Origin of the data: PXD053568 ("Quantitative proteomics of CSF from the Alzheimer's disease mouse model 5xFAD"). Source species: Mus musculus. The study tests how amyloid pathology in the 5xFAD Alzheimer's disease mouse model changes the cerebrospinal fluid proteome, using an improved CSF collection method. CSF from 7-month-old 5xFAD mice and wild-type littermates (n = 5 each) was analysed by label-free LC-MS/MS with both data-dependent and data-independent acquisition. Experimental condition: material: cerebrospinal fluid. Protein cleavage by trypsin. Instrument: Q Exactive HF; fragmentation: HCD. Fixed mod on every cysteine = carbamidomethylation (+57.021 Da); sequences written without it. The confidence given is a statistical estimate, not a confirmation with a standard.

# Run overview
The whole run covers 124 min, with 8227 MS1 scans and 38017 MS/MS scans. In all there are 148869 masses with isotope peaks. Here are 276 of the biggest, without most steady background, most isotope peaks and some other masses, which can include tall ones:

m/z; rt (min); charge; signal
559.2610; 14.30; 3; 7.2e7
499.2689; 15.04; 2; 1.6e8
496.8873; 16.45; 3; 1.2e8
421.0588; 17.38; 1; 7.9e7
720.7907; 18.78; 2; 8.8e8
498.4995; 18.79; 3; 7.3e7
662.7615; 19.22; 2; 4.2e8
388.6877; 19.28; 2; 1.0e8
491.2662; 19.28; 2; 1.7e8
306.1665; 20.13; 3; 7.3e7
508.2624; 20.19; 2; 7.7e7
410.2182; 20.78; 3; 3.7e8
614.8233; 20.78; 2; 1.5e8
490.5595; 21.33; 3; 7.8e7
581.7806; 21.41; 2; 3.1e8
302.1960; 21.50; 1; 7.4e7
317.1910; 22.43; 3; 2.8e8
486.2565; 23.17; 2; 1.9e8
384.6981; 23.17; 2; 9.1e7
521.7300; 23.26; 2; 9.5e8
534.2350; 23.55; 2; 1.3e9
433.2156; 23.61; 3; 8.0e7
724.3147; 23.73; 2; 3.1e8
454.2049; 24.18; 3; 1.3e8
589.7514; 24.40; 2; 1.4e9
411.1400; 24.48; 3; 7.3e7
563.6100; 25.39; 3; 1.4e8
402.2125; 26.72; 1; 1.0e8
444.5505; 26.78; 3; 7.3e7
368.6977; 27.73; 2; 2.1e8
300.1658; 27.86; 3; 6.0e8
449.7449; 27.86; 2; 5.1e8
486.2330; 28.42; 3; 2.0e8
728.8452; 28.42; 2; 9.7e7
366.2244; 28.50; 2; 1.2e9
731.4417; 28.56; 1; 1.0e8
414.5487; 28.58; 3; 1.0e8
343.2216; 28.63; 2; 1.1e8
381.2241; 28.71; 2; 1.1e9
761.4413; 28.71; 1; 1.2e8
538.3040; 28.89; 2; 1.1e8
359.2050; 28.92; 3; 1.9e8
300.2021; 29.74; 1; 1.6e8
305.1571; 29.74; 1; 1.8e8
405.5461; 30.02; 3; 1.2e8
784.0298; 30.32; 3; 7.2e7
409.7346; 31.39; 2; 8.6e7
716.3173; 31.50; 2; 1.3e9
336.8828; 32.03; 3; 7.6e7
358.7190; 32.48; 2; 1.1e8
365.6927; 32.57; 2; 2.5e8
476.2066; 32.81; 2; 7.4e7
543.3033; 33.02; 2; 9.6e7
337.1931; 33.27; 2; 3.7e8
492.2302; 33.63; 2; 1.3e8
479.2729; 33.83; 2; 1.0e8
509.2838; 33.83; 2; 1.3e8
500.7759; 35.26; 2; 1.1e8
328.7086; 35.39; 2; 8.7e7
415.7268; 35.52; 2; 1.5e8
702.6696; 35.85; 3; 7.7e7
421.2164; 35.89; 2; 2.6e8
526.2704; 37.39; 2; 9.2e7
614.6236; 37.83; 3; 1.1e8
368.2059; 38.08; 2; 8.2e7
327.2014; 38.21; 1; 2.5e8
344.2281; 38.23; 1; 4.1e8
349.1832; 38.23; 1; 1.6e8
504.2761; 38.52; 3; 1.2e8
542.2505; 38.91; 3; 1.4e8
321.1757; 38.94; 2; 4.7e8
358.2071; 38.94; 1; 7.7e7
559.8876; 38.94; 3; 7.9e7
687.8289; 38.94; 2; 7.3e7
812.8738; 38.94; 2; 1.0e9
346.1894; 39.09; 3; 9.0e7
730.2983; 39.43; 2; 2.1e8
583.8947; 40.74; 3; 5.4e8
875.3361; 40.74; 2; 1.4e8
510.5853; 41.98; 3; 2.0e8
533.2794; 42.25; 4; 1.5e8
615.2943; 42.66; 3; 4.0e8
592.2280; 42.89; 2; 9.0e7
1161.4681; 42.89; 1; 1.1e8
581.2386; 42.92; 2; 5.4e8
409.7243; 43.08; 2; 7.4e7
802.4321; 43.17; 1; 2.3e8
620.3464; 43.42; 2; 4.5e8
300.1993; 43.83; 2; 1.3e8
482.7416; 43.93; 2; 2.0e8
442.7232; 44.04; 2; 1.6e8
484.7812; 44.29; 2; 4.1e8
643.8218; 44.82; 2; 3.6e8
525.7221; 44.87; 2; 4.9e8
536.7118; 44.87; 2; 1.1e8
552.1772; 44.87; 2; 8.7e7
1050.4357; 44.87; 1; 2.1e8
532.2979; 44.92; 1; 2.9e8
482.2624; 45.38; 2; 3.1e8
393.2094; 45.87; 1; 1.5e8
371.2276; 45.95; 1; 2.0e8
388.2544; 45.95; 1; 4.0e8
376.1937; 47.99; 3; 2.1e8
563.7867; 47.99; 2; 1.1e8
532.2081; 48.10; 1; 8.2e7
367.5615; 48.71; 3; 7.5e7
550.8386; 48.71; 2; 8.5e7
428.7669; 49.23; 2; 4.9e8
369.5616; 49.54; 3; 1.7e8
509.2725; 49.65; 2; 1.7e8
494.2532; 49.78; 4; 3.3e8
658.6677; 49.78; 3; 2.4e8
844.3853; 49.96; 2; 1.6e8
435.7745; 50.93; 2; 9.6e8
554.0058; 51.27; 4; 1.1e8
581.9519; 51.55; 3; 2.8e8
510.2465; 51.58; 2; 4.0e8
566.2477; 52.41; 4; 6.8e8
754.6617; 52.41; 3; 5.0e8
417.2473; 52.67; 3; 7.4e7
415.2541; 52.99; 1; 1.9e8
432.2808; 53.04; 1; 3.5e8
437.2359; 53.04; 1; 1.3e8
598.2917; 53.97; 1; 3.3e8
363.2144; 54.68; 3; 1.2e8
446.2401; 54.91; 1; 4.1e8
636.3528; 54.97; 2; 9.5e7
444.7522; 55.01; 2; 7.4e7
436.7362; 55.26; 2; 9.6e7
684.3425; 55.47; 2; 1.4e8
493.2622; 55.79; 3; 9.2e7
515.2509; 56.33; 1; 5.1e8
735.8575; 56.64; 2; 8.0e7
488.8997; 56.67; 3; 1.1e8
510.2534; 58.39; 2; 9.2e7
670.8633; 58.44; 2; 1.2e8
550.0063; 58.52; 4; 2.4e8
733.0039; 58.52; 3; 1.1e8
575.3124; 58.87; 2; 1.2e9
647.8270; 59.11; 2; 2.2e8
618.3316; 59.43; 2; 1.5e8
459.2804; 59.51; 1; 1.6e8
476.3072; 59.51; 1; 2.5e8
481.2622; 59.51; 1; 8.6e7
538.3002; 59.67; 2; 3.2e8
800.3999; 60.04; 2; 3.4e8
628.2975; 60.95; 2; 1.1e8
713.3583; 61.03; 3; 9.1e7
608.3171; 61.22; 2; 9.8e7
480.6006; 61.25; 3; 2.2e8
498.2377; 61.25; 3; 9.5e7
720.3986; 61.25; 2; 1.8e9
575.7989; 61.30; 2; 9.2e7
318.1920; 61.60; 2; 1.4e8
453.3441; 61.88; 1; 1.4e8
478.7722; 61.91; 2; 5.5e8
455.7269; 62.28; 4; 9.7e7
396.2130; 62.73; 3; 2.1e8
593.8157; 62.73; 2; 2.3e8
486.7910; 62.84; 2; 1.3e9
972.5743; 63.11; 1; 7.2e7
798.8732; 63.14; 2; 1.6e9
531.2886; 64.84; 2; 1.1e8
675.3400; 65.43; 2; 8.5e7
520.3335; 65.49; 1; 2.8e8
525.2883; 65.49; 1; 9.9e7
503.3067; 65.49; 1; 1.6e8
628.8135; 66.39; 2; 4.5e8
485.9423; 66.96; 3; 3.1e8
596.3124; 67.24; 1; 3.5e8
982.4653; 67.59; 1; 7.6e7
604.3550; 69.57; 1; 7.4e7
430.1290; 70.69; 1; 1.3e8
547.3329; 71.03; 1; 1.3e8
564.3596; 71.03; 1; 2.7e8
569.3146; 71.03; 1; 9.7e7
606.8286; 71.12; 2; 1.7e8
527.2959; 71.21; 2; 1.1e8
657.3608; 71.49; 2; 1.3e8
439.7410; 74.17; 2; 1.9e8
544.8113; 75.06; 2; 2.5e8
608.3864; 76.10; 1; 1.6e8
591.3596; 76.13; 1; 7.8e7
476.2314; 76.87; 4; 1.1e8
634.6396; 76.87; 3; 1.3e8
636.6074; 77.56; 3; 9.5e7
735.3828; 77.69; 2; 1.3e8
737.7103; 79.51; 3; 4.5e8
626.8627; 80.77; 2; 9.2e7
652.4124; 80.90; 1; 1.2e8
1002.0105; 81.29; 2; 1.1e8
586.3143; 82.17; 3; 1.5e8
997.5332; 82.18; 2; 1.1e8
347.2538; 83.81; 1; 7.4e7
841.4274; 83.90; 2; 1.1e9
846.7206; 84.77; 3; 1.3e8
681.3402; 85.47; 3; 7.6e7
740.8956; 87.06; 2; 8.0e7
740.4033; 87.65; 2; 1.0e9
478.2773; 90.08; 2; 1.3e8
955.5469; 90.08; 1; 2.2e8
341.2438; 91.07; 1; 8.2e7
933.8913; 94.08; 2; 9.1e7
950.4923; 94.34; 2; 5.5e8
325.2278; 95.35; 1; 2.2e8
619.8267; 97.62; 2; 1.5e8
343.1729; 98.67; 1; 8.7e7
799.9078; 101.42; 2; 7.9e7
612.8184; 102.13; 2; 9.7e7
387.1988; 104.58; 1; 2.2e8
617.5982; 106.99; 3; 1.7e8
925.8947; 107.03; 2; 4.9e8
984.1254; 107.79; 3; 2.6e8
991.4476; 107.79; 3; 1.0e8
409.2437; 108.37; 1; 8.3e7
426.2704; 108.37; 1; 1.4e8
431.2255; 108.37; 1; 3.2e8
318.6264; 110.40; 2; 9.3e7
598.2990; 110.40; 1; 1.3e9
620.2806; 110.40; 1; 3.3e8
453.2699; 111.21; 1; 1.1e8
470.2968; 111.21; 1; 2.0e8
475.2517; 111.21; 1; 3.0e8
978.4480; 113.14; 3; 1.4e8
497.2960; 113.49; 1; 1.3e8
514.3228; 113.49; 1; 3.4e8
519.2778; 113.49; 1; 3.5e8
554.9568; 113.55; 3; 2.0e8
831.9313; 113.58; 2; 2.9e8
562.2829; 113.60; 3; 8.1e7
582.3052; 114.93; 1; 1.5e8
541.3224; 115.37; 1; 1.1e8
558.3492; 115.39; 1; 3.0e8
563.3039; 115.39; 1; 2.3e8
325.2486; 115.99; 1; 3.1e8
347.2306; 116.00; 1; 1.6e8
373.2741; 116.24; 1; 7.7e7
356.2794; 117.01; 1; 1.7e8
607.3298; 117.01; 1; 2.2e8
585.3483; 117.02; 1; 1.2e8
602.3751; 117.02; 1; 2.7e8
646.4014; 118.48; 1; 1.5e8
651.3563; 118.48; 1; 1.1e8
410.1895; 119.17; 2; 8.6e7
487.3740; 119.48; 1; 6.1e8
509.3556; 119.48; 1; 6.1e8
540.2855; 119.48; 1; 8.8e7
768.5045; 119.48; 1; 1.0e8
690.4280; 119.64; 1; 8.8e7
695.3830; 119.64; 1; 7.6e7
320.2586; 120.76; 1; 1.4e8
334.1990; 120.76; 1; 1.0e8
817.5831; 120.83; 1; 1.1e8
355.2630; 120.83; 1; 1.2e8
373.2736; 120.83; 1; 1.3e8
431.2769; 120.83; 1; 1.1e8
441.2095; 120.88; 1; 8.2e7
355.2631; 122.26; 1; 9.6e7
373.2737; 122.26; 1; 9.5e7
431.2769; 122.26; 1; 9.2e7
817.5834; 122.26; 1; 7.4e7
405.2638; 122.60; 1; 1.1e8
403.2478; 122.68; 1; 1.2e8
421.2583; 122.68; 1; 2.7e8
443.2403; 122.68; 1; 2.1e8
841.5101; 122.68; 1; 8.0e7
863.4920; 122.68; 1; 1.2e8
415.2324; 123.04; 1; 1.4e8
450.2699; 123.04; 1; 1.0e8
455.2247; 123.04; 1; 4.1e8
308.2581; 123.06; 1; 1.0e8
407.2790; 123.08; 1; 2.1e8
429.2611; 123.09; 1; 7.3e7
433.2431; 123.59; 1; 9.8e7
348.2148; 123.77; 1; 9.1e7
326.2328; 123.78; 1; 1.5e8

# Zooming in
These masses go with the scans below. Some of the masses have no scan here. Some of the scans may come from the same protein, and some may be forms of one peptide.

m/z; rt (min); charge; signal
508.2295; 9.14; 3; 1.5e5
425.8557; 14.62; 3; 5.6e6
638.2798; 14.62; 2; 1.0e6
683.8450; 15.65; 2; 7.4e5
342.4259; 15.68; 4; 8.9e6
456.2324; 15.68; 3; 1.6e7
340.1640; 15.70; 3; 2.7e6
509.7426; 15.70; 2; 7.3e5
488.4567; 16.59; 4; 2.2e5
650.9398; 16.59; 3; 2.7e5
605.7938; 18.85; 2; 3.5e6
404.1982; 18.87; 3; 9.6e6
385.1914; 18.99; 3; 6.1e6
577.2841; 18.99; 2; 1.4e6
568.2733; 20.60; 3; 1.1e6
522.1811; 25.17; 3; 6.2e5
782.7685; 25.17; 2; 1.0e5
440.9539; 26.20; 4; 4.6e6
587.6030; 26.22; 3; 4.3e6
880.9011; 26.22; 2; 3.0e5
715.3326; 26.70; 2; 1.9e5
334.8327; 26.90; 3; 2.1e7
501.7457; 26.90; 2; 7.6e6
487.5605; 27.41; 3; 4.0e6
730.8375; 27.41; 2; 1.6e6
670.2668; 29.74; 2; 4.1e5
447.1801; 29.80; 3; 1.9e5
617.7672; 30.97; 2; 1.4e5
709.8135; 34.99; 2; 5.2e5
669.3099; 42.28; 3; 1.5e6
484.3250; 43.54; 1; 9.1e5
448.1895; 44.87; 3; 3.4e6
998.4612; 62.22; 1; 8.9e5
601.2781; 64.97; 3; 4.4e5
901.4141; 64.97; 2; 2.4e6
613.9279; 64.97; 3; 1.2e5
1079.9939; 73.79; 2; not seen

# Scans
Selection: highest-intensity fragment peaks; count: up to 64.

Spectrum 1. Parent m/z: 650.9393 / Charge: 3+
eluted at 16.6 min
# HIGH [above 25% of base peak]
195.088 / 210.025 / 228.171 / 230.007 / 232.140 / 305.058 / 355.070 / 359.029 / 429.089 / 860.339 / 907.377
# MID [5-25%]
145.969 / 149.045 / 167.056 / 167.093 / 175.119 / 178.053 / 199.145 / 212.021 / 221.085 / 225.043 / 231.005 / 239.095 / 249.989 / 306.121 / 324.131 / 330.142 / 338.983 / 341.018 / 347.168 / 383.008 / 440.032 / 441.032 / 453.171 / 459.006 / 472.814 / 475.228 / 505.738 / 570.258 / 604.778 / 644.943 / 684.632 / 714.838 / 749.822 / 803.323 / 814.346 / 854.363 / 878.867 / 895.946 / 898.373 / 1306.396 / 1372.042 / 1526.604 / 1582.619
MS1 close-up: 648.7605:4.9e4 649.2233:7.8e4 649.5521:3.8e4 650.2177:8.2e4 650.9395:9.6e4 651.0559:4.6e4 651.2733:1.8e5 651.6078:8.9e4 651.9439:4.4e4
Fragment annotation:
y1 +R: 175.119
y2 +G: 232.140
y3 +N(deam): 347.168
y5 +GA: 475.228
y8 +SYE: 854.363
y9^2 +R: 505.738
y10^2 +E: 570.258
y13^2 +TEE: 749.822
y14^2 +E: 814.346
y15^2 +E: 878.867
y16^2 +G: 907.377
b2 +HG: 195.088
b3 +E: 324.131
b4 +E: 453.171
b15^2: 860.339
y3-NH3: 330.142
y16-H2O^2: 898.373
b3-H2O: 306.121
a2: 167.093
prec-H2O^3: 644.943
Sequence: HGEETEEERSYEGAN(deam)GR
Estimated probability: 99%

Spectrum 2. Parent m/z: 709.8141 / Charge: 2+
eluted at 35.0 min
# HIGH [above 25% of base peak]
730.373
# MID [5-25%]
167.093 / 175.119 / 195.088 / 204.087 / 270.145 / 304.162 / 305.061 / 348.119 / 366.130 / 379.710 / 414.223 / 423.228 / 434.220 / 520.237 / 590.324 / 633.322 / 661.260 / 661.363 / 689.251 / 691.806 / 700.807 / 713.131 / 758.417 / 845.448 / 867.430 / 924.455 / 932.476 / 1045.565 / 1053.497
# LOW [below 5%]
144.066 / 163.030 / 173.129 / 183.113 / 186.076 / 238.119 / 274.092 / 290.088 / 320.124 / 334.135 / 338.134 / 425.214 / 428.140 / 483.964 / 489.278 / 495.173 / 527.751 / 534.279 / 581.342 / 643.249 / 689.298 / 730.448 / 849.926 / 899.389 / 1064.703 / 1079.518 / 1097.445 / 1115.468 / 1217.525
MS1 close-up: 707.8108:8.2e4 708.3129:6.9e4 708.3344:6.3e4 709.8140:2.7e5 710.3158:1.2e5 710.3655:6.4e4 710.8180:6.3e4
Fragment annotation:
y1 +R: 175.119
y2 +E: 304.162
y4 +SE: 520.237
y5 +L: 633.322
y6 +P: 730.373
y7 +H: 867.430
y7^2: 434.220
y8 +G: 924.455
y9 +E: 1053.497
b3 +(fo)-SSY: 366.130
b4 +E: 495.173
b6 +GH: 689.251
b8 +PL: 899.389
b10 +SE: 1115.468
y7-H2O^2: 425.214
b3-H2O: 348.119
b10-H2O: 1097.445
a3: 338.134
a6: 661.260
prec-H2O^2: 700.807
int GH-CO: 167.093
int GH: 195.088
Sequence: (fo)-SSYEGHPLSEER
Estimated probability: 75%
Not ruled out: S(fo)SYEGHPLSEER (5%); SS(fo)YEGHPLSEER (5%)

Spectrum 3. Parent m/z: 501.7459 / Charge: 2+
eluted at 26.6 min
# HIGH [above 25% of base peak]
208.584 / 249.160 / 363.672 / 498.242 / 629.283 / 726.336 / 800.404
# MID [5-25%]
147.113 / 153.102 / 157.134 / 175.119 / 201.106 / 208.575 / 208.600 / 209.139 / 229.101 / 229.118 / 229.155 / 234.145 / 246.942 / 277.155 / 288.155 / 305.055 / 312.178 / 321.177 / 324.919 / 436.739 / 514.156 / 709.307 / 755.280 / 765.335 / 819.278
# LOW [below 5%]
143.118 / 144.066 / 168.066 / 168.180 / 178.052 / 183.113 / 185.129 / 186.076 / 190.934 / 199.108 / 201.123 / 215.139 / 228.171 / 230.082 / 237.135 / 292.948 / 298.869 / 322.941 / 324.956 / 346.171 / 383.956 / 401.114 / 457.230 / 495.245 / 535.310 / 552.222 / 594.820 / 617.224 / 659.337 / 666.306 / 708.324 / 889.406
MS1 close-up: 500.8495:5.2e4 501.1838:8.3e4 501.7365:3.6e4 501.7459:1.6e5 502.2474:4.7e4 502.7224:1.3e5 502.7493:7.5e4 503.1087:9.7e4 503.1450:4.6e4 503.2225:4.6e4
Fragment annotation:
y1 +R: 175.119
y2 +H: 312.178
y4 +GE: 498.242
y5 +M: 629.283
y6 +P: 726.336
y6^2: 363.672
y7 +Y: 889.406
b2 +IY: 277.155
y6-H2O: 708.324
y6-NH3: 709.307
a2: 249.160
int PM-CO: 201.106
int PM: 229.101
int PMGEH: 552.222
Sequence: IYPMGEHR
Estimated probability: 99%

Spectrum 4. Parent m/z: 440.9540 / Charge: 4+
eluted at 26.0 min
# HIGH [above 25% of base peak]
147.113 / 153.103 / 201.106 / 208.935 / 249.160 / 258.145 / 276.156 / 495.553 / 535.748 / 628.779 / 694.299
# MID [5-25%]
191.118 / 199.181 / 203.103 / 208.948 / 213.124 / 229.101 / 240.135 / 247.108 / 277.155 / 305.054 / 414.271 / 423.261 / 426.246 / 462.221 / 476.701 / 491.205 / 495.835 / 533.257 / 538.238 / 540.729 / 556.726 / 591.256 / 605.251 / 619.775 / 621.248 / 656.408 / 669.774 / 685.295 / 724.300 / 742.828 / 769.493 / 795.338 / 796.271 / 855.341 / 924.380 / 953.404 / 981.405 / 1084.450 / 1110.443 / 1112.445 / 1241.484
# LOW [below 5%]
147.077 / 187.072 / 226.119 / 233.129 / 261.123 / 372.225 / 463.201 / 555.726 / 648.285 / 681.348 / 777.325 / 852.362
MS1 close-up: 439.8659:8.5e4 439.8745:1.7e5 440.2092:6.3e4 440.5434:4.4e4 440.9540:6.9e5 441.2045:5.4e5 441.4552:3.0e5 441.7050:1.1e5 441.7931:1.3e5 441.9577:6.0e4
Fragment annotation:
y1 +K: 147.113
y2 +E: 276.156
y3^2 +E: 203.103
y4 +G: 462.221
y5 +A: 533.257
y6 +D: 648.285
y7 +E: 777.325
y9^2 +HR: 535.748
y11^2 +GE: 628.779
y12^2 +M: 694.299
y12^3: 463.201
y13^2 +P: 742.828
y13^3: 495.553
b2 +IY: 277.155
y2-H2O: 258.145
y11-H2O^2: 619.775
y12-H2O^2: 685.295
a2: 249.160
int GE: 187.072
int PM-CO: 201.106
int PM: 229.101
int YP-CO: 233.129
int YP: 261.123
int HRED: 538.238
Sequence: IYPMGEHREDAGEEK
Estimated probability: 99%

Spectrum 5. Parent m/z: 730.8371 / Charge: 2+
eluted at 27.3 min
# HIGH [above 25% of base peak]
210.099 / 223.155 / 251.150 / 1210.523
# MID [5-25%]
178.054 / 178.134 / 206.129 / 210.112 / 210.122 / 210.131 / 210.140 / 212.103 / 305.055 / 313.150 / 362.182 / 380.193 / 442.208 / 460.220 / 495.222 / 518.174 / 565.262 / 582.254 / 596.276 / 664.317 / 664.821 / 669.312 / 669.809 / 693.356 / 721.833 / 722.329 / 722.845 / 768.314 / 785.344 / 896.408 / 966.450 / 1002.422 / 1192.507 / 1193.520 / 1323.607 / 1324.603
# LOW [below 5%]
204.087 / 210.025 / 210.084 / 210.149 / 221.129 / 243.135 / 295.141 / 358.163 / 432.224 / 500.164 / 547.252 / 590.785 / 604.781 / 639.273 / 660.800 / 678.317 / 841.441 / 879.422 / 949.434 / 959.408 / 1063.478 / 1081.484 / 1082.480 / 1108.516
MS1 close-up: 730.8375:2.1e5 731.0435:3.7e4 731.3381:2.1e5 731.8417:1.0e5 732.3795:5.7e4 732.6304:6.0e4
Fragment annotation:
y5: 565.262
y6 +K: 693.356
y8 +GE: 879.422
y9 +S: 966.450
y10 +D: 1081.484
y11 +E: 1210.523
y12 +I: 1323.607
b2 +HI: 251.150
b3 +E: 380.193
b4 +D: 495.222
b5 +S: 582.254
b6 +G: 639.273
b7 +E: 768.314
b8 +K: 896.408
b11^2 +PNT: 604.781
b12^2 +F: 678.317
y5-H2O: 547.252
y9-NH3: 949.434
y10-H2O: 1063.478
y11-H2O: 1192.507
b3-H2O: 362.182
b12-H2O^2: 669.312
b12-NH3^2: 669.809
a2: 223.155
prec-H2O^2: 721.833
prec-NH3^2: 722.329
int PN: 212.103
int IE: 243.135
int PNT-H2O: 295.141
int PNT: 313.150
int IED: 358.163
int PNTF: 460.220
y10 isotope: 1082.480
y11-H2O isotope: 1193.520
Sequence: HIEDSGEKPNTFS
Estimated probability: 99%

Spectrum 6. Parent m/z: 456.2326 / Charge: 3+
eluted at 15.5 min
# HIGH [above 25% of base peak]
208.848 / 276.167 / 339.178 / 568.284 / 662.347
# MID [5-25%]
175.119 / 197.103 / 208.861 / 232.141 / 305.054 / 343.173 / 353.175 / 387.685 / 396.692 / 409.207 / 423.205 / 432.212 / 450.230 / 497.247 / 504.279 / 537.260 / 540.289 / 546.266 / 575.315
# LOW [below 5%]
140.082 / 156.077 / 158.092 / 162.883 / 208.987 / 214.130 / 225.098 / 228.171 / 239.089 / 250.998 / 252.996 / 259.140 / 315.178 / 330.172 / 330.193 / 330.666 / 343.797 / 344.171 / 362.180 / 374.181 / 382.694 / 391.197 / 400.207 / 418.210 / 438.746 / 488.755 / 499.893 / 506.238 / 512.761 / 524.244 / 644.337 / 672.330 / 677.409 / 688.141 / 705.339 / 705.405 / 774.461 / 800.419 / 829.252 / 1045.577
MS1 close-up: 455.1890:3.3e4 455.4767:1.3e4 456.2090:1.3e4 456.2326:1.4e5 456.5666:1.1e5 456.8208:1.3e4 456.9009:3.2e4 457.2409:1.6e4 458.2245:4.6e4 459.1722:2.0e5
Fragment annotation:
y1 +R: 175.119
y2 +T: 276.167
y3 +D: 391.197
y4 +L: 504.279
y5 +A: 575.315
y6 +S: 662.347
y7^2 +H: 400.207
y10^2 +PGA: 512.761
b2 +GR: 214.130
b3 +E: 343.173
b5 +PG: 497.247
b6 +A: 568.284
b7 +H: 705.339
b7^2: 353.175
b8^2 +S: 396.692
b9^2 +A: 432.212
b10^2 +L: 488.755
b11^2 +D: 546.266
y1-NH3: 158.092
y2-NH3: 259.140
y6-H2O: 644.337
b2-NH3: 197.103
b7-H2O^2: 344.171
b8-H2O^2: 387.685
b11-H2O^2: 537.260
a3: 315.178
a6: 540.289
prec-H2O^3: 450.230
int HS: 225.098
Sequence: GREPGAHSALDTR
Estimated probability: 99%

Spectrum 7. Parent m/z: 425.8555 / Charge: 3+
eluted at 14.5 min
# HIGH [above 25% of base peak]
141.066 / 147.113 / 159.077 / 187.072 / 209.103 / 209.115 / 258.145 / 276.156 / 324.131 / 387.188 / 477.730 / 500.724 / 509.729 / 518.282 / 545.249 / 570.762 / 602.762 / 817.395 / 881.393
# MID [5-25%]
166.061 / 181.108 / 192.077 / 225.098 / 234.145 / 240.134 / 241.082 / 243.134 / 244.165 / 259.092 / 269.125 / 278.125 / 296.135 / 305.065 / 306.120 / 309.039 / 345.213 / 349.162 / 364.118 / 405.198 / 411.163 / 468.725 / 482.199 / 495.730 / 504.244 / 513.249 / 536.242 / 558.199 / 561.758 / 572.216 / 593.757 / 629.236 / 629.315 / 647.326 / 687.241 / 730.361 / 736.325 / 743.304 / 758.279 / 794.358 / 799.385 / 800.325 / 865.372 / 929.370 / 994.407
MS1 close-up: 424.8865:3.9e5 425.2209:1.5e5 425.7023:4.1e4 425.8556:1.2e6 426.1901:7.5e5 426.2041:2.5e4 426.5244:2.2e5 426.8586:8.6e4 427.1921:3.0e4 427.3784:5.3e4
Fragment annotation:
y1 +K: 147.113
y2 +E: 276.156
y3 +E: 405.198
y4 +L: 518.282
y5 +E: 647.326
y6 +M(ox): 794.358
y7 +S: 881.393
y8^2 +H: 509.729
y9^2 +A: 545.249
y10^2 +D: 602.762
b2 +AD: 187.072
b5 +AHS: 482.199
b6 +M(ox): 629.236
b7 +E: 758.279
y2-H2O: 258.145
y3-H2O: 387.188
y5-H2O: 629.315
y6-CH4SO: 730.361
y7-CH4SO: 817.395
y8-CH4SO^2: 477.730
y8-H2O^2: 500.724
y9-CH4SO^2: 513.249
y9-H2O^2: 536.242
y10-CH4SO^2: 570.762
y10-H2O^2: 593.757
a2: 159.077
int AH-CO: 181.108
int AH: 209.103
int HS: 225.098
int EE-H2O: 241.082
int EL: 243.134
int EE: 259.092
int AHS-H2O: 278.125
int AHS: 296.135
int DAH: 324.131
int SM(ox)E: 364.118
int DAHS: 411.163
Sequence: ADAHSM(ox)ELEEK
Estimated probability: 99%

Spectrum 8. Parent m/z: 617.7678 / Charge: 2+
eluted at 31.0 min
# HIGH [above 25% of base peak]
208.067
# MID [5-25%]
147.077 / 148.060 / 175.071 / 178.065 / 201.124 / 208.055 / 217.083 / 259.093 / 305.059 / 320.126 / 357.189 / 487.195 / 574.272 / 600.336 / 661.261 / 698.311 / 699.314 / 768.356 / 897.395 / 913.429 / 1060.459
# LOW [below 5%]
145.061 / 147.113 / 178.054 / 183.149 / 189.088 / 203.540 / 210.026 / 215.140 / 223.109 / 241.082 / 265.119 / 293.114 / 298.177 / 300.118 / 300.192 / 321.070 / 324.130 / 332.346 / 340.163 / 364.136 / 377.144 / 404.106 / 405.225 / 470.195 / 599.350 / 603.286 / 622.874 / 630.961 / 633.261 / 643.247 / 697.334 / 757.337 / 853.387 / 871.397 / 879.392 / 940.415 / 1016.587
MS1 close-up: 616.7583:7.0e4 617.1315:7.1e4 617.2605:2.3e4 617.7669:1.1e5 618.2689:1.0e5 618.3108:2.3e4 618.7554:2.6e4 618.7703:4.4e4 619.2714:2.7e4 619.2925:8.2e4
Fragment annotation:
y1 +E: 148.060
y3 +SE: 364.136
y5 +PL: 574.272
y7 +GH: 768.356
y8 +E: 897.395
y9 +Y: 1060.459
b2 +SS: 175.071
b6: 661.261
b8 +PL: 871.397
y2-H2O: 259.093
y8-H2O: 879.392
b3-H2O: 320.126
b6-H2O: 643.247
b8-H2O: 853.387
b9-H2O: 940.415
a2: 147.077
a6: 633.261
int PLS: 298.177
int EGH: 324.130
int GHPL: 405.225
int YEGH: 487.195
Sequence: SSYEGHPLSEE
Estimated probability: 99%

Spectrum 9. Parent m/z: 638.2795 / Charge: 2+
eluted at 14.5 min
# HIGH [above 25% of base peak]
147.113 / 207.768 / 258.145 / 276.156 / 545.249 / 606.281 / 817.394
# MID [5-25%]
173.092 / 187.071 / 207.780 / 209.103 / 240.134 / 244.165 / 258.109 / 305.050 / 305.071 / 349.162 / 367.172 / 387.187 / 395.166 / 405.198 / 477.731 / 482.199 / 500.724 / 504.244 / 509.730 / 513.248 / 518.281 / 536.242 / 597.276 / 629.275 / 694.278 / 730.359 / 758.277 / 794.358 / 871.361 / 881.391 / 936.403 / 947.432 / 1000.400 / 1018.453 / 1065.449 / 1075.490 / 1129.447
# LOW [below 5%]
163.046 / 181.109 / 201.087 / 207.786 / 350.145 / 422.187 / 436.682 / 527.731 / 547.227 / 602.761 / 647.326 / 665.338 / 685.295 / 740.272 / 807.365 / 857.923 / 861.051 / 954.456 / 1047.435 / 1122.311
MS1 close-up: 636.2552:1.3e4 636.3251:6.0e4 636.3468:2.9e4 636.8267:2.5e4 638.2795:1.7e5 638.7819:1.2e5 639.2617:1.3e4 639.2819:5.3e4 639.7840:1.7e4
The same neutral mass as scan 7, at another charge and at about the same time. Recurring here: that scan's y3, y4, y5, y6, y7, y8^2, y9^2 and y10^2.
Fragment annotation:
y1 +K: 147.113
y2 +E: 276.156
y3 +E: 405.198
y4 +L: 518.281
y5 +E: 647.326
y6 +M(ox): 794.358
y7 +S: 881.391
y8 +H: 1018.453
y8^2: 509.730
y9^2 +A: 545.249
y10^2 +D: 602.761
b2 +AD: 187.071
b3 +A: 258.109
b4 +H: 395.166
b5 +S: 482.199
b7 +M(ox)E: 758.277
b8 +L: 871.361
b9 +E: 1000.400
b10 +E: 1129.447
y2-H2O: 258.145
y3-H2O: 387.187
y6-CH4SO: 730.359
y7-CH4SO: 817.394
y8-CH4SO: 954.456
y8-CH4SO^2: 477.731
y8-H2O^2: 500.724
y9-CH4SO^2: 513.248
y9-H2O^2: 536.242
b7-CH4SO: 694.278
b7-H2O: 740.272
b8-CH4SO: 807.365
b9-CH4SO: 936.403
b10-CH4SO: 1065.449
a4: 367.172
prec-CH4SO^2: 606.281
prec-H2O^2: 629.275
int AH-CO: 181.109
int AH: 209.103
Sequence: ADAHSM(ox)ELEEK
Estimated probability: 99%

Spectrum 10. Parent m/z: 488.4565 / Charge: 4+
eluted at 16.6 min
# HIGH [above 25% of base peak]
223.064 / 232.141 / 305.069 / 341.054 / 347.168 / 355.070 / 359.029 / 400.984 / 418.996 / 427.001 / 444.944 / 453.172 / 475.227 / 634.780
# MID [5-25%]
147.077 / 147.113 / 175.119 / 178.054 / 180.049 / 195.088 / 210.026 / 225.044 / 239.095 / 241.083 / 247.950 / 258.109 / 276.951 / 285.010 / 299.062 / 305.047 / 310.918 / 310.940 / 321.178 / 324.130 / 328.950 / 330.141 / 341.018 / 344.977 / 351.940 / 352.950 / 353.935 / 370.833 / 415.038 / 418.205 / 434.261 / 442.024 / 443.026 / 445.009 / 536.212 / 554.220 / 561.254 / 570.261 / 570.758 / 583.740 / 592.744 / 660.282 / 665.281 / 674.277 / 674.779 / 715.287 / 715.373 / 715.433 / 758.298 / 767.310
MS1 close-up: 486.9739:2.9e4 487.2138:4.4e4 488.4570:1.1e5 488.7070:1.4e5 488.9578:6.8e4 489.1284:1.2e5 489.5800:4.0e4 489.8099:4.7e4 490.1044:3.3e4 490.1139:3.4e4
Same neutral mass as scan 1, in a different charge state and at about the same time. Shared peaks include scan 1's b2, b3, b4, y1, y2, y3, y5 and y10^2.
Fragment annotation:
y1 +R: 175.119
y2 +G: 232.141
y3 +N(deam): 347.168
y4 +A: 418.205
y5 +G: 475.227
y10^2: 570.261
y11^2 +E: 634.780
b2 +HG: 195.088
b3 +E: 324.130
b4 +E: 453.172
b5 +T: 554.220
b10^2: 592.744
b11^2 +Y: 674.277
b13^2 +EG: 767.310
y3-NH3: 330.141
y10-H2O^2: 561.254
b5-H2O: 536.212
b10-H2O^2: 583.740
b13-H2O^2: 758.298
int EGA: 258.109
y10^2 isotope: 570.758
b11^2 isotope: 674.779
Sequence: HGEETEEERSYEGAN(deam)GR
Estimated probability: 99%

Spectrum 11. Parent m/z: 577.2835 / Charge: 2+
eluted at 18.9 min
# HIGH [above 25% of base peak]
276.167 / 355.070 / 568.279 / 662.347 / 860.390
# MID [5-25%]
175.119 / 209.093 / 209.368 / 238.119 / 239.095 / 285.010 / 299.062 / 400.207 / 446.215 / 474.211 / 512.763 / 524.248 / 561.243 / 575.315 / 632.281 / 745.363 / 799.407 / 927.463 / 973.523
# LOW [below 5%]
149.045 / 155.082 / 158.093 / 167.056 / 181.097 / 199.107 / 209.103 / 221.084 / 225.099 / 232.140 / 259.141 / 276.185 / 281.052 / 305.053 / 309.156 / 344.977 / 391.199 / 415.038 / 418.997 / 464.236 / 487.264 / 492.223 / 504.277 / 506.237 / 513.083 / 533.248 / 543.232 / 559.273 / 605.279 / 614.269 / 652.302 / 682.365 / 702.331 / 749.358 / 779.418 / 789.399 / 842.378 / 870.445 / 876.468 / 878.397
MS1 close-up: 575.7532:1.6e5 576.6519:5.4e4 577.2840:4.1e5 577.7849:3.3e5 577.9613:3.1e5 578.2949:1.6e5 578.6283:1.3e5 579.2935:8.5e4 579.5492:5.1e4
Against scan 6, the neutral mass is about 213.12 Da lighter. Shared peaks include scan 6's y1, y2, y4, y5, y6, y7^2 and y10^2. Moved by the same mass: scan 6's b7 to 492.223 (b5 here).
Fragment annotation:
y1 +R: 175.119
y2 +T: 276.167
y4 +LD: 504.277
y5 +A: 575.315
y6 +S: 662.347
y7 +H: 799.407
y7^2: 400.207
y8 +A: 870.445
y9 +G: 927.463
y9^2: 464.236
y10^2 +P: 512.763
b5: 492.223
b9: 878.397
y1-NH3: 158.093
y2-NH3: 259.141
b2-H2O: 209.093
b5-H2O: 474.211
b6-H2O: 561.243
b7-H2O: 632.281
b8-H2O: 745.363
b9-H2O: 860.390
a2: 199.107
prec-H2O^2: 568.279
int PG: 155.082
int AH: 209.103
int HS: 225.099
Sequence: EPGAHSALDTR
Estimated probability: 99%

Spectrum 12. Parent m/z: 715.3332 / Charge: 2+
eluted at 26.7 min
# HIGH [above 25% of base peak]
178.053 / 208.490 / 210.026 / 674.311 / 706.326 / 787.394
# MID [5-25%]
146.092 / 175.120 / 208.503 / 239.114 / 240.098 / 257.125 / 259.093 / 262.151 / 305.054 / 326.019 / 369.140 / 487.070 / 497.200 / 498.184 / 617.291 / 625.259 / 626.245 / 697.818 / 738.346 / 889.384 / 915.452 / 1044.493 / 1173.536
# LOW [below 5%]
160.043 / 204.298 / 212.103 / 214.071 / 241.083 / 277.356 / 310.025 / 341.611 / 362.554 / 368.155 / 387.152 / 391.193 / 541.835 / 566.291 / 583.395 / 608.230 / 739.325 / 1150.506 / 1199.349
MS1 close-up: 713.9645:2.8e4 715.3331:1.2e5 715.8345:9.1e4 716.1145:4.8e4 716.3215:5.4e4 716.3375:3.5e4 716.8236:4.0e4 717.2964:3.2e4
Fragment annotation:
y1 +R: 175.120
y2 +S: 262.151
y3 +E: 391.193
y5 +PE: 617.291
y6 +G: 674.311
y7 +L: 787.394
y8 +Q: 915.452
y9 +E: 1044.493
y10 +E: 1173.536
b2 +QQ: 257.125
b2-H2O: 239.114
b2-NH3: 240.098
b3-H2O: 368.155
b3-NH3: 369.140
b4-H2O: 497.200
b4-NH3: 498.184
b5-H2O: 625.259
b5-NH3: 626.245
b6-H2O: 738.346
b6-NH3: 739.325
b10-H2O: 1150.506
prec-H2O^2: 706.326
int EE-H2O: 241.083
int EE: 259.093
int QEE: 387.152
Sequence: QQEEQLGPEESR
Estimated probability: 99%

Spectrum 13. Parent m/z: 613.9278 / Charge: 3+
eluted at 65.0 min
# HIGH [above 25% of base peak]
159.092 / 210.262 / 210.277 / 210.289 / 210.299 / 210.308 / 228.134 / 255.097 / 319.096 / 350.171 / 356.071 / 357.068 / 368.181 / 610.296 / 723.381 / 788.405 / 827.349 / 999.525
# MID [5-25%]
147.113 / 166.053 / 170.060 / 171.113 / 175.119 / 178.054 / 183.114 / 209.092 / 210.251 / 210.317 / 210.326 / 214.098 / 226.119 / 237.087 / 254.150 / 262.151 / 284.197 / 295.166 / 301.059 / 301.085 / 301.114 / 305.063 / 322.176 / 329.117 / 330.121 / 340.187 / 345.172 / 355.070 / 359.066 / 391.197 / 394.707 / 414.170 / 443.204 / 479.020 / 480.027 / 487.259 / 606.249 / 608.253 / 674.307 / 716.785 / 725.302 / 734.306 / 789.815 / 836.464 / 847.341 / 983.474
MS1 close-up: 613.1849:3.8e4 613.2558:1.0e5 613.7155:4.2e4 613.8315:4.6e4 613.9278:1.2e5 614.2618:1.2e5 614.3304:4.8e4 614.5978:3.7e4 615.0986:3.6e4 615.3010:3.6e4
Fragment annotation:
y1 +R: 175.119
y2 +S: 262.151
y3 +E: 391.197
y6 +GPE: 674.307
y10^2: 606.249
y12^2 +QQ: 734.306
y13^2 +W: 827.349
y12-H2O^2: 725.302
a2: 345.172
prec-NH3^3: 608.253
imm. W: 159.092
Sequence: WWQQEEQLGPEESR plus a calcium ion in place of two protons (+37.947 Da), site not determined
Estimated probability: 40%

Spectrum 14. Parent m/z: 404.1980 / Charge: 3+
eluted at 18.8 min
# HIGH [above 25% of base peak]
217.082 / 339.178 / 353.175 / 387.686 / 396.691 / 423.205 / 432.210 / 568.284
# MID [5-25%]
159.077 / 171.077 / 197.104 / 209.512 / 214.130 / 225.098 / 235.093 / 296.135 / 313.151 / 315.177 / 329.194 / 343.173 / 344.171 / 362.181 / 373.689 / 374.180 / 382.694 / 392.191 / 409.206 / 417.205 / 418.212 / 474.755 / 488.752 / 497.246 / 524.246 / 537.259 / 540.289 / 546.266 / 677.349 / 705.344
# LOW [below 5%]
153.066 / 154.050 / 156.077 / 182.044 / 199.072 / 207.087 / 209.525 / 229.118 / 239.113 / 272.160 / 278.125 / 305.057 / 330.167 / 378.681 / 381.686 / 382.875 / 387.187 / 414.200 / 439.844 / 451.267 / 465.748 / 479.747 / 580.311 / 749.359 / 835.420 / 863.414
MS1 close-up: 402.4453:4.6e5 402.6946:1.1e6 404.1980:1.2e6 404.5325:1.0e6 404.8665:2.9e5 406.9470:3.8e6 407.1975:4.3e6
Compared with scan 6, the neutral mass is about 156.10 Da lighter. Recurring here: scan 6's b5, b6, b7, b7^2, b8^2, b9^2, b10^2 and b11^2. Moved by the same mass: scan 6's y3 to 235.093 (y2 here).
Fragment annotation:
y2 +DT: 235.093
b2 +GR: 214.130
b3 +E: 343.173
b5 +PG: 497.246
b6 +A: 568.284
b7 +H: 705.344
b7^2: 353.175
b8^2 +S: 396.691
b9 +A: 863.414
b9^2: 432.210
b10^2 +L: 488.752
b11^2 +D: 546.266
y2-H2O: 217.082
y3-H2O: 330.167
y6-H2O^2: 313.151
b2-NH3: 197.104
b7-H2O^2: 344.171
b8-H2O^2: 387.686
b10-H2O^2: 479.747
b11-H2O^2: 537.259
a3: 315.177
a6: 540.289
a7: 677.349
a9: 835.420
int SA: 159.077
int HS-H2O: 207.087
int HS: 225.098
int LD: 229.118
int SAL: 272.160
int AHS-H2O: 278.125
int AHS: 296.135
int SALD: 387.187
Sequence: GREPGAHSALDT
Estimated probability: 99%

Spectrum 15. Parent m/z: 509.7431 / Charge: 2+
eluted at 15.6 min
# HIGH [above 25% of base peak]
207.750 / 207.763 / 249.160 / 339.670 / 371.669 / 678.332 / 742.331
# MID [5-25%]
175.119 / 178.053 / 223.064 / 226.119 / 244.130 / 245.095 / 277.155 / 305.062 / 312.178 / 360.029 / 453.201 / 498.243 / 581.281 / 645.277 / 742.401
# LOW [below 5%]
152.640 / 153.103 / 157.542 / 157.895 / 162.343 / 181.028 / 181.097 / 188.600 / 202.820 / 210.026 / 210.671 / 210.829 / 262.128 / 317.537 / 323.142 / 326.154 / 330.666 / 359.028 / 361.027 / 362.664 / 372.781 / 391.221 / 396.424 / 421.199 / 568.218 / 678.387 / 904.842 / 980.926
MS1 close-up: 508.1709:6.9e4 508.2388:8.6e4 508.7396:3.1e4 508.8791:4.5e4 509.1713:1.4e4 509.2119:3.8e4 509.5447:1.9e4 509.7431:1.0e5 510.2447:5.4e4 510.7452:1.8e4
Relative to scan 3, this peptide measures about 15.99 Da heavier. Recurring here: scan 3's b2, y1, y2 and y4. Moved by the same mass, divided by the ion's charge: that scan's y5 to 645.277, y6 to 742.331, y6^2 to 371.669.
Fragment annotation:
y1 +R: 175.119
y2 +H: 312.178
y4 +GE: 498.243
y5 +M(ox): 645.277
y5^2: 323.142
y6 +P: 742.331
y6^2: 371.669
y7^2 +Y: 453.201
b2 +IY: 277.155
y5-CH4SO: 581.281
y6-CH4SO: 678.332
y6-CH4SO^2: 339.670
y6-H2O^2: 362.664
y7-CH4SO^2: 421.199
a2: 249.160
int PM(ox): 245.095
int PM(ox)GEH: 568.218
Sequence: IYPM(ox)GEHR
Estimated probability: 99%

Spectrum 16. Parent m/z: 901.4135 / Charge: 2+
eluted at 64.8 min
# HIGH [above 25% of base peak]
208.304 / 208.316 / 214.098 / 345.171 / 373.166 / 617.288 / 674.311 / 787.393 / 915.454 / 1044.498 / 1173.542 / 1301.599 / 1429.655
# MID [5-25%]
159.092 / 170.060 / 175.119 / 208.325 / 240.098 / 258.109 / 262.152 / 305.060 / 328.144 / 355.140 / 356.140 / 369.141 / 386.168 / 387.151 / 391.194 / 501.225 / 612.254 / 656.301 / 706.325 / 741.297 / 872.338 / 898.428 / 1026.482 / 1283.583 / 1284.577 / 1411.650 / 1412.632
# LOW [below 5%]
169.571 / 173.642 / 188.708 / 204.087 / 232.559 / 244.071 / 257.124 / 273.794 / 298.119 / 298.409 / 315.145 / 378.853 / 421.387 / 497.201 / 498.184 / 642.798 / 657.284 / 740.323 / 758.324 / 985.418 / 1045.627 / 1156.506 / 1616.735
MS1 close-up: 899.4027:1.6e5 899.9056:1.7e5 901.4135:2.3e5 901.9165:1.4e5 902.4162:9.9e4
Compared with scan 12, the neutral mass is about 372.16 Da heavier. Shared peaks include that scan's y2, y3, y5, y6, y7, y8, y9 and y10.
Fragment annotation:
y1 +R: 175.119
y2 +S: 262.152
y3 +E: 391.194
y5 +PE: 617.288
y6 +G: 674.311
y7 +L: 787.393
y8 +Q: 915.454
y9 +E: 1044.498
y10 +E: 1173.542
y11 +Q: 1301.599
y12 +Q: 1429.655
b2 +WW: 373.166
b3 +Q: 501.225
b5 +QE: 758.324
y6-H2O: 656.301
y6-NH3: 657.284
y8-NH3: 898.428
y9-H2O: 1026.482
y10-NH3: 1156.506
y11-H2O: 1283.583
y11-NH3: 1284.577
y12-NH3: 1412.632
y12-H2O^2: 706.325
b4-NH3: 612.254
b5-H2O: 740.323
b5-NH3: 741.297
a2: 345.171
int QE-H2O: 240.098
int QQ: 257.124
int QE: 258.109
int WQ: 315.145
int QEE-H2O: 369.141
int QQE: 386.168
int QEE: 387.151
imm. W: 159.092
Sequence: WWQQEEQLGPEESR
Estimated probability: 99%

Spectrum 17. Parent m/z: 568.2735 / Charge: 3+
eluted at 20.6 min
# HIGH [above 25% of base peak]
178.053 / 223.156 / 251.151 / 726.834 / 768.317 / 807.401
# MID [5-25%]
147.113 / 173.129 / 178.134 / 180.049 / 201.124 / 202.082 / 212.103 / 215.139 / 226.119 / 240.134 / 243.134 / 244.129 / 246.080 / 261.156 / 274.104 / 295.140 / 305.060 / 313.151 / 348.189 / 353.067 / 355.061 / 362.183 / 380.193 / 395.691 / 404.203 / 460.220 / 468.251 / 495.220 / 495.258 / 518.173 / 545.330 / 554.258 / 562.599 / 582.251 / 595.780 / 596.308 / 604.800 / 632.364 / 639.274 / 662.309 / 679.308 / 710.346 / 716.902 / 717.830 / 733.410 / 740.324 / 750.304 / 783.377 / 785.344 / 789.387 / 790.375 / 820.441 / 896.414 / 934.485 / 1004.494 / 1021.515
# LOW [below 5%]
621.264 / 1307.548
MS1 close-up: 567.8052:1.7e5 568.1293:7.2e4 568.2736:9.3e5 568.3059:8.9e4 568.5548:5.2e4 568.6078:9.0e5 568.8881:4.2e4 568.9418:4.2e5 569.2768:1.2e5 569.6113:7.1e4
Relative to scan 5, the neutral mass is about 242.14 Da heavier. Shared peaks include that scan's b2, b3, b4, b5, b6, b7 and b8. Moved by the same mass: scan 5's y5 to 807.401 (y7 here).
Fragment annotation:
y1 +K: 147.113
y2 +N: 261.156
y3 +S: 348.189
y4 +F: 495.258
y5 +T: 596.308
y6 +N: 710.346
y7 +P: 807.401
y7^2: 404.203
y8^2 +K: 468.251
y11^2 +SGE: 604.800
y12^2 +D: 662.309
y13^2 +E: 726.834
y14^2 +I: 783.377
b2 +HI: 251.151
b3 +E: 380.193
b4 +D: 495.220
b5 +S: 582.251
b6 +G: 639.274
b7 +E: 768.317
b8 +K: 896.414
b10^2 +PN: 554.258
y2-NH3: 244.129
y7-H2O: 789.387
y7-NH3: 790.375
y7-NH3^2: 395.691
y13-H2O^2: 717.830
b3-H2O: 362.183
b6-H2O: 621.264
b7-H2O: 750.304
b11-H2O^2: 595.780
a2: 223.156
a7: 740.324
prec-NH3^3: 562.599
int SN: 202.082
int PN: 212.103
int IE-CO: 215.139
int IE: 243.134
int SGE: 274.104
int PNT-H2O: 295.140
int PNT: 313.151
int PNTF: 460.220
Sequence: HIEDSGEKPNTFSNK
Estimated probability: 99%

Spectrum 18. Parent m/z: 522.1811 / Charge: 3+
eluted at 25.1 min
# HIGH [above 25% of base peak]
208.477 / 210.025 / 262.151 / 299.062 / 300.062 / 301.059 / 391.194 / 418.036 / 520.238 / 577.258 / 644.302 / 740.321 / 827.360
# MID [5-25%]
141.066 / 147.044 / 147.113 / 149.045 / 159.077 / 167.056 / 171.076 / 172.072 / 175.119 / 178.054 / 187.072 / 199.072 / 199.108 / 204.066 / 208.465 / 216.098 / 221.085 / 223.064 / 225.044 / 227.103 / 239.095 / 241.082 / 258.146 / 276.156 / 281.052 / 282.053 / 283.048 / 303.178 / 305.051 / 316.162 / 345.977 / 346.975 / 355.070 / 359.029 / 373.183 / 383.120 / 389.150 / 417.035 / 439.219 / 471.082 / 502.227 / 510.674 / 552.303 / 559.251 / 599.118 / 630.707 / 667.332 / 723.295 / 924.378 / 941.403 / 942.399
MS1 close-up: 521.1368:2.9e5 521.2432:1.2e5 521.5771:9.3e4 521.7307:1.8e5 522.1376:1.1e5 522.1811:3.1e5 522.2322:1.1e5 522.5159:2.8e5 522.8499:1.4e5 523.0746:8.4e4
Fragment annotation:
y1 +R: 175.119
y2 +S: 262.151
y3 +E: 391.194
y4 +E: 520.238
y5 +G: 577.258
y6 +Y: 740.321
b2 +AS: 159.077
b5 +E(fe)EE: 599.118
y3-H2O: 373.183
y4-H2O: 502.227
y5-H2O: 559.251
y6-NH3: 723.295
b2-H2O: 141.066
Sequence: ASEEEPEYGEESR with an iron(III) ion in place of three protons (+52.911 Da) (unlocalised)
Estimated probability: 90%

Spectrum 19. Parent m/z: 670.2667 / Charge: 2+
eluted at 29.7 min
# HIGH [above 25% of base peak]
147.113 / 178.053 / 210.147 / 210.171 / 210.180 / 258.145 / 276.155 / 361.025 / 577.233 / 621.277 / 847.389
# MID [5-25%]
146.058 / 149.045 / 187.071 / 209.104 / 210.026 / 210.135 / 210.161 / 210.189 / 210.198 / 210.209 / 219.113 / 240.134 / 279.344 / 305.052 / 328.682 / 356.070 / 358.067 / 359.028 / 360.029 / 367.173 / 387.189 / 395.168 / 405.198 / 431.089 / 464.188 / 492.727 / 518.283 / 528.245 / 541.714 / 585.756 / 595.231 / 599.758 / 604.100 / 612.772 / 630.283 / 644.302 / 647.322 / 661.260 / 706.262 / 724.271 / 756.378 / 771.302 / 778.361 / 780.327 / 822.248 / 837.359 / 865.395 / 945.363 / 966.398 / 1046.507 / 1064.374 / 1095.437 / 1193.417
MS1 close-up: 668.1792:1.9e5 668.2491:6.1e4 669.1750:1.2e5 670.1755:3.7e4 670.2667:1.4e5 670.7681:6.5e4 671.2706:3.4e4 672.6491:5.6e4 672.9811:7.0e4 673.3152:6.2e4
Relative to scan 7, this peptide measures about 63.97 Da heavier. The peaks in common include scan 7's b2, y1, y2, y3, y4 and y5. Shifted by that mass, divided by the ion's charge: scan 7's b7 to 822.248, y7 to 945.363, y8^2 to 541.714, y9^2 to 577.233.
Fragment annotation:
y1 +K: 147.113
y2 +E: 276.155
y3 +E: 405.198
y4 +L: 518.283
y5 +E: 647.322
y6 +M: 778.361
y7 +S(ph): 945.363
y8^2 +H: 541.714
y9^2 +A: 577.233
b2 +AD: 187.071
b4 +AH: 395.168
b7 +S(ph)ME: 822.248
b9 +LE: 1064.374
b10 +E: 1193.417
y2-H2O: 258.145
y3-H2O: 387.189
y7-H3PO4: 847.389
y8-H3PO4^2: 492.727
y9-H3PO4^2: 528.245
y10-H3PO4^2: 585.756
b5-H3PO4: 464.188
b6-H3PO4: 595.231
b7-H3PO4: 724.271
b8-H3PO4: 837.359
b9-H3PO4: 966.398
b10-H3PO4: 1095.437
a4: 367.173
prec-H3PO4^2: 621.277
prec-H2O^2: 661.260
int AH: 209.104
Sequence: ADAHS(ph)MELEEK
Estimated probability: 99%

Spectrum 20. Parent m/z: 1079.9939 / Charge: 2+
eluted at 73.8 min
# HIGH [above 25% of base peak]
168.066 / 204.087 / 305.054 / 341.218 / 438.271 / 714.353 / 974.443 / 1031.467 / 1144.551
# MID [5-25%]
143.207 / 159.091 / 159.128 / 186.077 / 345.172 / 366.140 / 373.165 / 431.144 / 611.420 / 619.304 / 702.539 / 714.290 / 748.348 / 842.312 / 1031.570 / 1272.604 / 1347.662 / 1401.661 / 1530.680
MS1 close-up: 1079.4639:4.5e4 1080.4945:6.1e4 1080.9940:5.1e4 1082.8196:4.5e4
Relative to scan 16, this peptide measures about 357.16 Da heavier. The peaks in common include scan 16's b2. Moved by the same mass: scan 16's y2 to 619.304 (y5 here), y3 to 748.348 (y6 here), y5 to 974.443 (y8 here), y6 to 1031.467 (y9 here), y7 to 1144.551 (y10 here).
Fragment annotation:
y5: 619.304
y6 +E: 748.348
y8 +PE: 974.443
y9 +G: 1031.467
y10 +L: 1144.551
y11 +Q: 1272.604
y12 +E: 1401.661
y13 +E: 1530.680
b2 +WW: 373.165
a2: 345.172
imm. W: 159.091
Sequence: WWQQEEQLGPEESREEV
Estimated probability: 99%

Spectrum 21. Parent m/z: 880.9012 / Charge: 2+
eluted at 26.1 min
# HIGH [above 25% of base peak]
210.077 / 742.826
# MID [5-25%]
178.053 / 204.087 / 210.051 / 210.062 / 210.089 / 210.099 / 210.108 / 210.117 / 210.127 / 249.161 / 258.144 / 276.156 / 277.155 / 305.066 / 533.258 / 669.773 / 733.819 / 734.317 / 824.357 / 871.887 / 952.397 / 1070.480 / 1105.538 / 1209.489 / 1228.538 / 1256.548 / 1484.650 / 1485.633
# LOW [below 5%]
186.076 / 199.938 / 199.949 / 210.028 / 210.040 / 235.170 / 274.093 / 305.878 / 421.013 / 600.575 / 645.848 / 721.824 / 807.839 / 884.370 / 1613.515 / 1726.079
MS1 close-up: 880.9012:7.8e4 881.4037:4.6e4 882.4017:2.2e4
The same neutral mass as scan 4, at another charge and at about the same time. Shared peaks include that scan's b2, y2, y5 and y13^2.
Fragment annotation:
y2 +EK: 276.156
y5 +AGE: 533.258
y9: 1070.480
y11 +GE: 1256.548
y13 +PM: 1484.650
y13^2: 742.826
y14^2 +Y: 824.357
b2 +IY: 277.155
b10: 1228.538
b13 +AGE: 1485.633
b14^2 +E: 807.839
y2-H2O: 258.144
y13-H2O^2: 733.819
b13-H2O^2: 734.317
a2: 249.161
prec-H2O^2: 871.887
Sequence: IYPMGEHREDAGEEK
Estimated probability: 99%

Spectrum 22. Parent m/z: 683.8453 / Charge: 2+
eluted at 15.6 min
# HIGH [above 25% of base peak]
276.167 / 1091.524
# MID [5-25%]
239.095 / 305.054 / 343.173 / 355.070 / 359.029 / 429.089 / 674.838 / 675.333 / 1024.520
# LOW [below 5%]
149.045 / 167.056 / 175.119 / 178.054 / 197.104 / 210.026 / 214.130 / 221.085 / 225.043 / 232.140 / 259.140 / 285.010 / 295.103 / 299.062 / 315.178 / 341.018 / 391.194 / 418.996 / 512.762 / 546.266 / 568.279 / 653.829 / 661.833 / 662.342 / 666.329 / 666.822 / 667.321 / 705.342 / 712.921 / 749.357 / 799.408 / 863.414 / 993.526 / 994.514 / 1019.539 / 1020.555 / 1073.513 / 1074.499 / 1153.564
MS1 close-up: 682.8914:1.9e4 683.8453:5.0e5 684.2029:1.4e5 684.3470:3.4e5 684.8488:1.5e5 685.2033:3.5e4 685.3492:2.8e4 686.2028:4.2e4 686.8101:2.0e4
The same neutral mass as scan 6, in a different charge state and at about the same time. The peaks in common include scan 6's b6, b7, b11^2, y1, y2, y3, y6 and y10^2.
Fragment annotation:
y1 +R: 175.119
y2 +T: 276.167
y3 +D: 391.194
y6 +SAL: 662.342
y7 +H: 799.408
y10 +PGA: 1024.520
y10^2: 512.762
y11 +E: 1153.564
b2 +GR: 214.130
b3 +E: 343.173
b6 +PGA: 568.279
b7 +H: 705.342
b9 +SA: 863.414
b11 +LD: 1091.524
b11^2: 546.266
y2-NH3: 259.140
b2-NH3: 197.104
b11-H2O: 1073.513
b11-NH3: 1074.499
a3: 315.178
prec-H2O^2: 674.838
prec-NH3^2: 675.333
Sequence: GREPGAHSALDTR
Estimated probability: 99%

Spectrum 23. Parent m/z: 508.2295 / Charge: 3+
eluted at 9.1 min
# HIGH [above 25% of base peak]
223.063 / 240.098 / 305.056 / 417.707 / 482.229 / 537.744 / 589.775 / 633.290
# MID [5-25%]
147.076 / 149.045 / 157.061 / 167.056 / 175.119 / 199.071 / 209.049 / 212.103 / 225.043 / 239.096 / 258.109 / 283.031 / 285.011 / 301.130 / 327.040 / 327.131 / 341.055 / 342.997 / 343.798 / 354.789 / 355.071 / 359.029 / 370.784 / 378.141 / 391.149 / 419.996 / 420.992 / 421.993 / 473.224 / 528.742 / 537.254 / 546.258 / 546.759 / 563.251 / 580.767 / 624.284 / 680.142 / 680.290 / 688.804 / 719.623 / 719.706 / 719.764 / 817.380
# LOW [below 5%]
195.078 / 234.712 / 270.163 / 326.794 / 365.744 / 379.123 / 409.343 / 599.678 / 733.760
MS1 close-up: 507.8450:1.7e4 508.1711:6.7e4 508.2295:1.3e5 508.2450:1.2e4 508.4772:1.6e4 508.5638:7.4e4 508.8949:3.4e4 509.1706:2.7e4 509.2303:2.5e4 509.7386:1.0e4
Fragment annotation:
y1 +R: 175.119
y7^2: 417.707
y8^2 +E: 482.229
y9^2 +Q: 546.258
y10^2 +S: 589.775
y11^2 +S: 633.290
b2 +EQ: 258.109
y7-NH3: 817.380
y8-H2O^2: 473.224
y9-H2O^2: 537.254
y9-NH3^2: 537.744
y10-H2O^2: 580.767
y11-H2O^2: 624.284
y12-NH3^2: 688.804
b2-H2O: 240.098
b3-H2O: 327.131
y9^2 isotope: 546.759
Sequence: EQSSQESGEETRR
Estimated probability: 99%

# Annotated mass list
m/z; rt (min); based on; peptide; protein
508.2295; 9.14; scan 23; EQSSQESGEETRR; Chgb
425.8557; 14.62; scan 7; ADAHSM(ox)ELEEK; Chgb
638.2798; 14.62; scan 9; ADAHSM(ox)ELEEK; Chgb
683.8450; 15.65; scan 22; GREPGAHSALDTR; Chgb
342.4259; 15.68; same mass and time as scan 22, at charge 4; GREPGAHSALDTR; Chgb
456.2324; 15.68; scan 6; GREPGAHSALDTR; Chgb
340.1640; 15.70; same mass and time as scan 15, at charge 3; IYPM(ox)GEHR; Chgb
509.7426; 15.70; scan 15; IYPM(ox)GEHR; Chgb
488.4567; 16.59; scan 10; HGEETEEERSYEGAN(deam)GR; Chgb
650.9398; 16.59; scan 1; HGEETEEERSYEGAN(deam)GR; Chgb
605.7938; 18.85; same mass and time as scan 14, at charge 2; GREPGAHSALDT; Chgb
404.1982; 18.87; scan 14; GREPGAHSALDT; Chgb
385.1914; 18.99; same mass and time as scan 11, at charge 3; EPGAHSALDTR; Chgb
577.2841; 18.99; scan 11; EPGAHSALDTR; Chgb
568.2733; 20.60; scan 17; HIEDSGEKPNTFSNK; Chgb
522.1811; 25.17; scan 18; ASEEEPEYGEESR and an iron(III) ion in place of three protons (+52.911 Da), position not fixed by the fragments; Chgb
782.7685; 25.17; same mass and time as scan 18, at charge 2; ASEEEPEYGEESR + an iron(III) ion in place of three protons (+52.911 Da) (site open); Chgb
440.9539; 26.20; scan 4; IYPMGEHREDAGEEK; Chgb
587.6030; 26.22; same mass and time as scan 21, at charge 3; IYPMGEHREDAGEEK; Chgb
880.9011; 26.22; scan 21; IYPMGEHREDAGEEK; Chgb
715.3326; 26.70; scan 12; QQEEQLGPEESR; Chgb
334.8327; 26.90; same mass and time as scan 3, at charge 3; IYPMGEHR; Chgb
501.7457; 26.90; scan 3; IYPMGEHR; Chgb
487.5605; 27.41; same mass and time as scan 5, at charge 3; HIEDSGEKPNTFS; Chgb
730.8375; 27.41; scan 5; HIEDSGEKPNTFS; Chgb
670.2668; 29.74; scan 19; ADAHS(ph)MELEEK; Chgb
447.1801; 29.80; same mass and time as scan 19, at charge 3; ADAHS(ph)MELEEK; Chgb
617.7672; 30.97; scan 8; SSYEGHPLSEE; Chgb
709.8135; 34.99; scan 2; (fo)-SSYEGHPLSEER (site uncertain); Chgb
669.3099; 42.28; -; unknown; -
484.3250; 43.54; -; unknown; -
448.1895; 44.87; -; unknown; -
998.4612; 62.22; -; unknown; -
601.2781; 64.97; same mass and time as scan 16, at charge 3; WWQQEEQLGPEESR; Chgb
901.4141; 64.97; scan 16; WWQQEEQLGPEESR; Chgb
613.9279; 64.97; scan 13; WWQQEEQLGPEESR + a calcium ion in place of two protons (+37.947 Da) (site open) (only a guess); Chgb, if the peptide is right
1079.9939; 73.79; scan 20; WWQQEEQLGPEESREEV; Chgb

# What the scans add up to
- Scans 1, 2, 3, 4, 5, 6, 7, 8, 9, 10, 11, 12, 14, 15, 16, 17, 18, 19, 20, 21, 22 and 23: 16 peptides of Secretogranin-1 (Chgb, P16014). These scans cover residues 170-184, 186-200, 216-226, 231-243, 300-311, 341-353, 399-415, 421-433 and 481-497 of its 677 residues. Scan 13 may belong here too.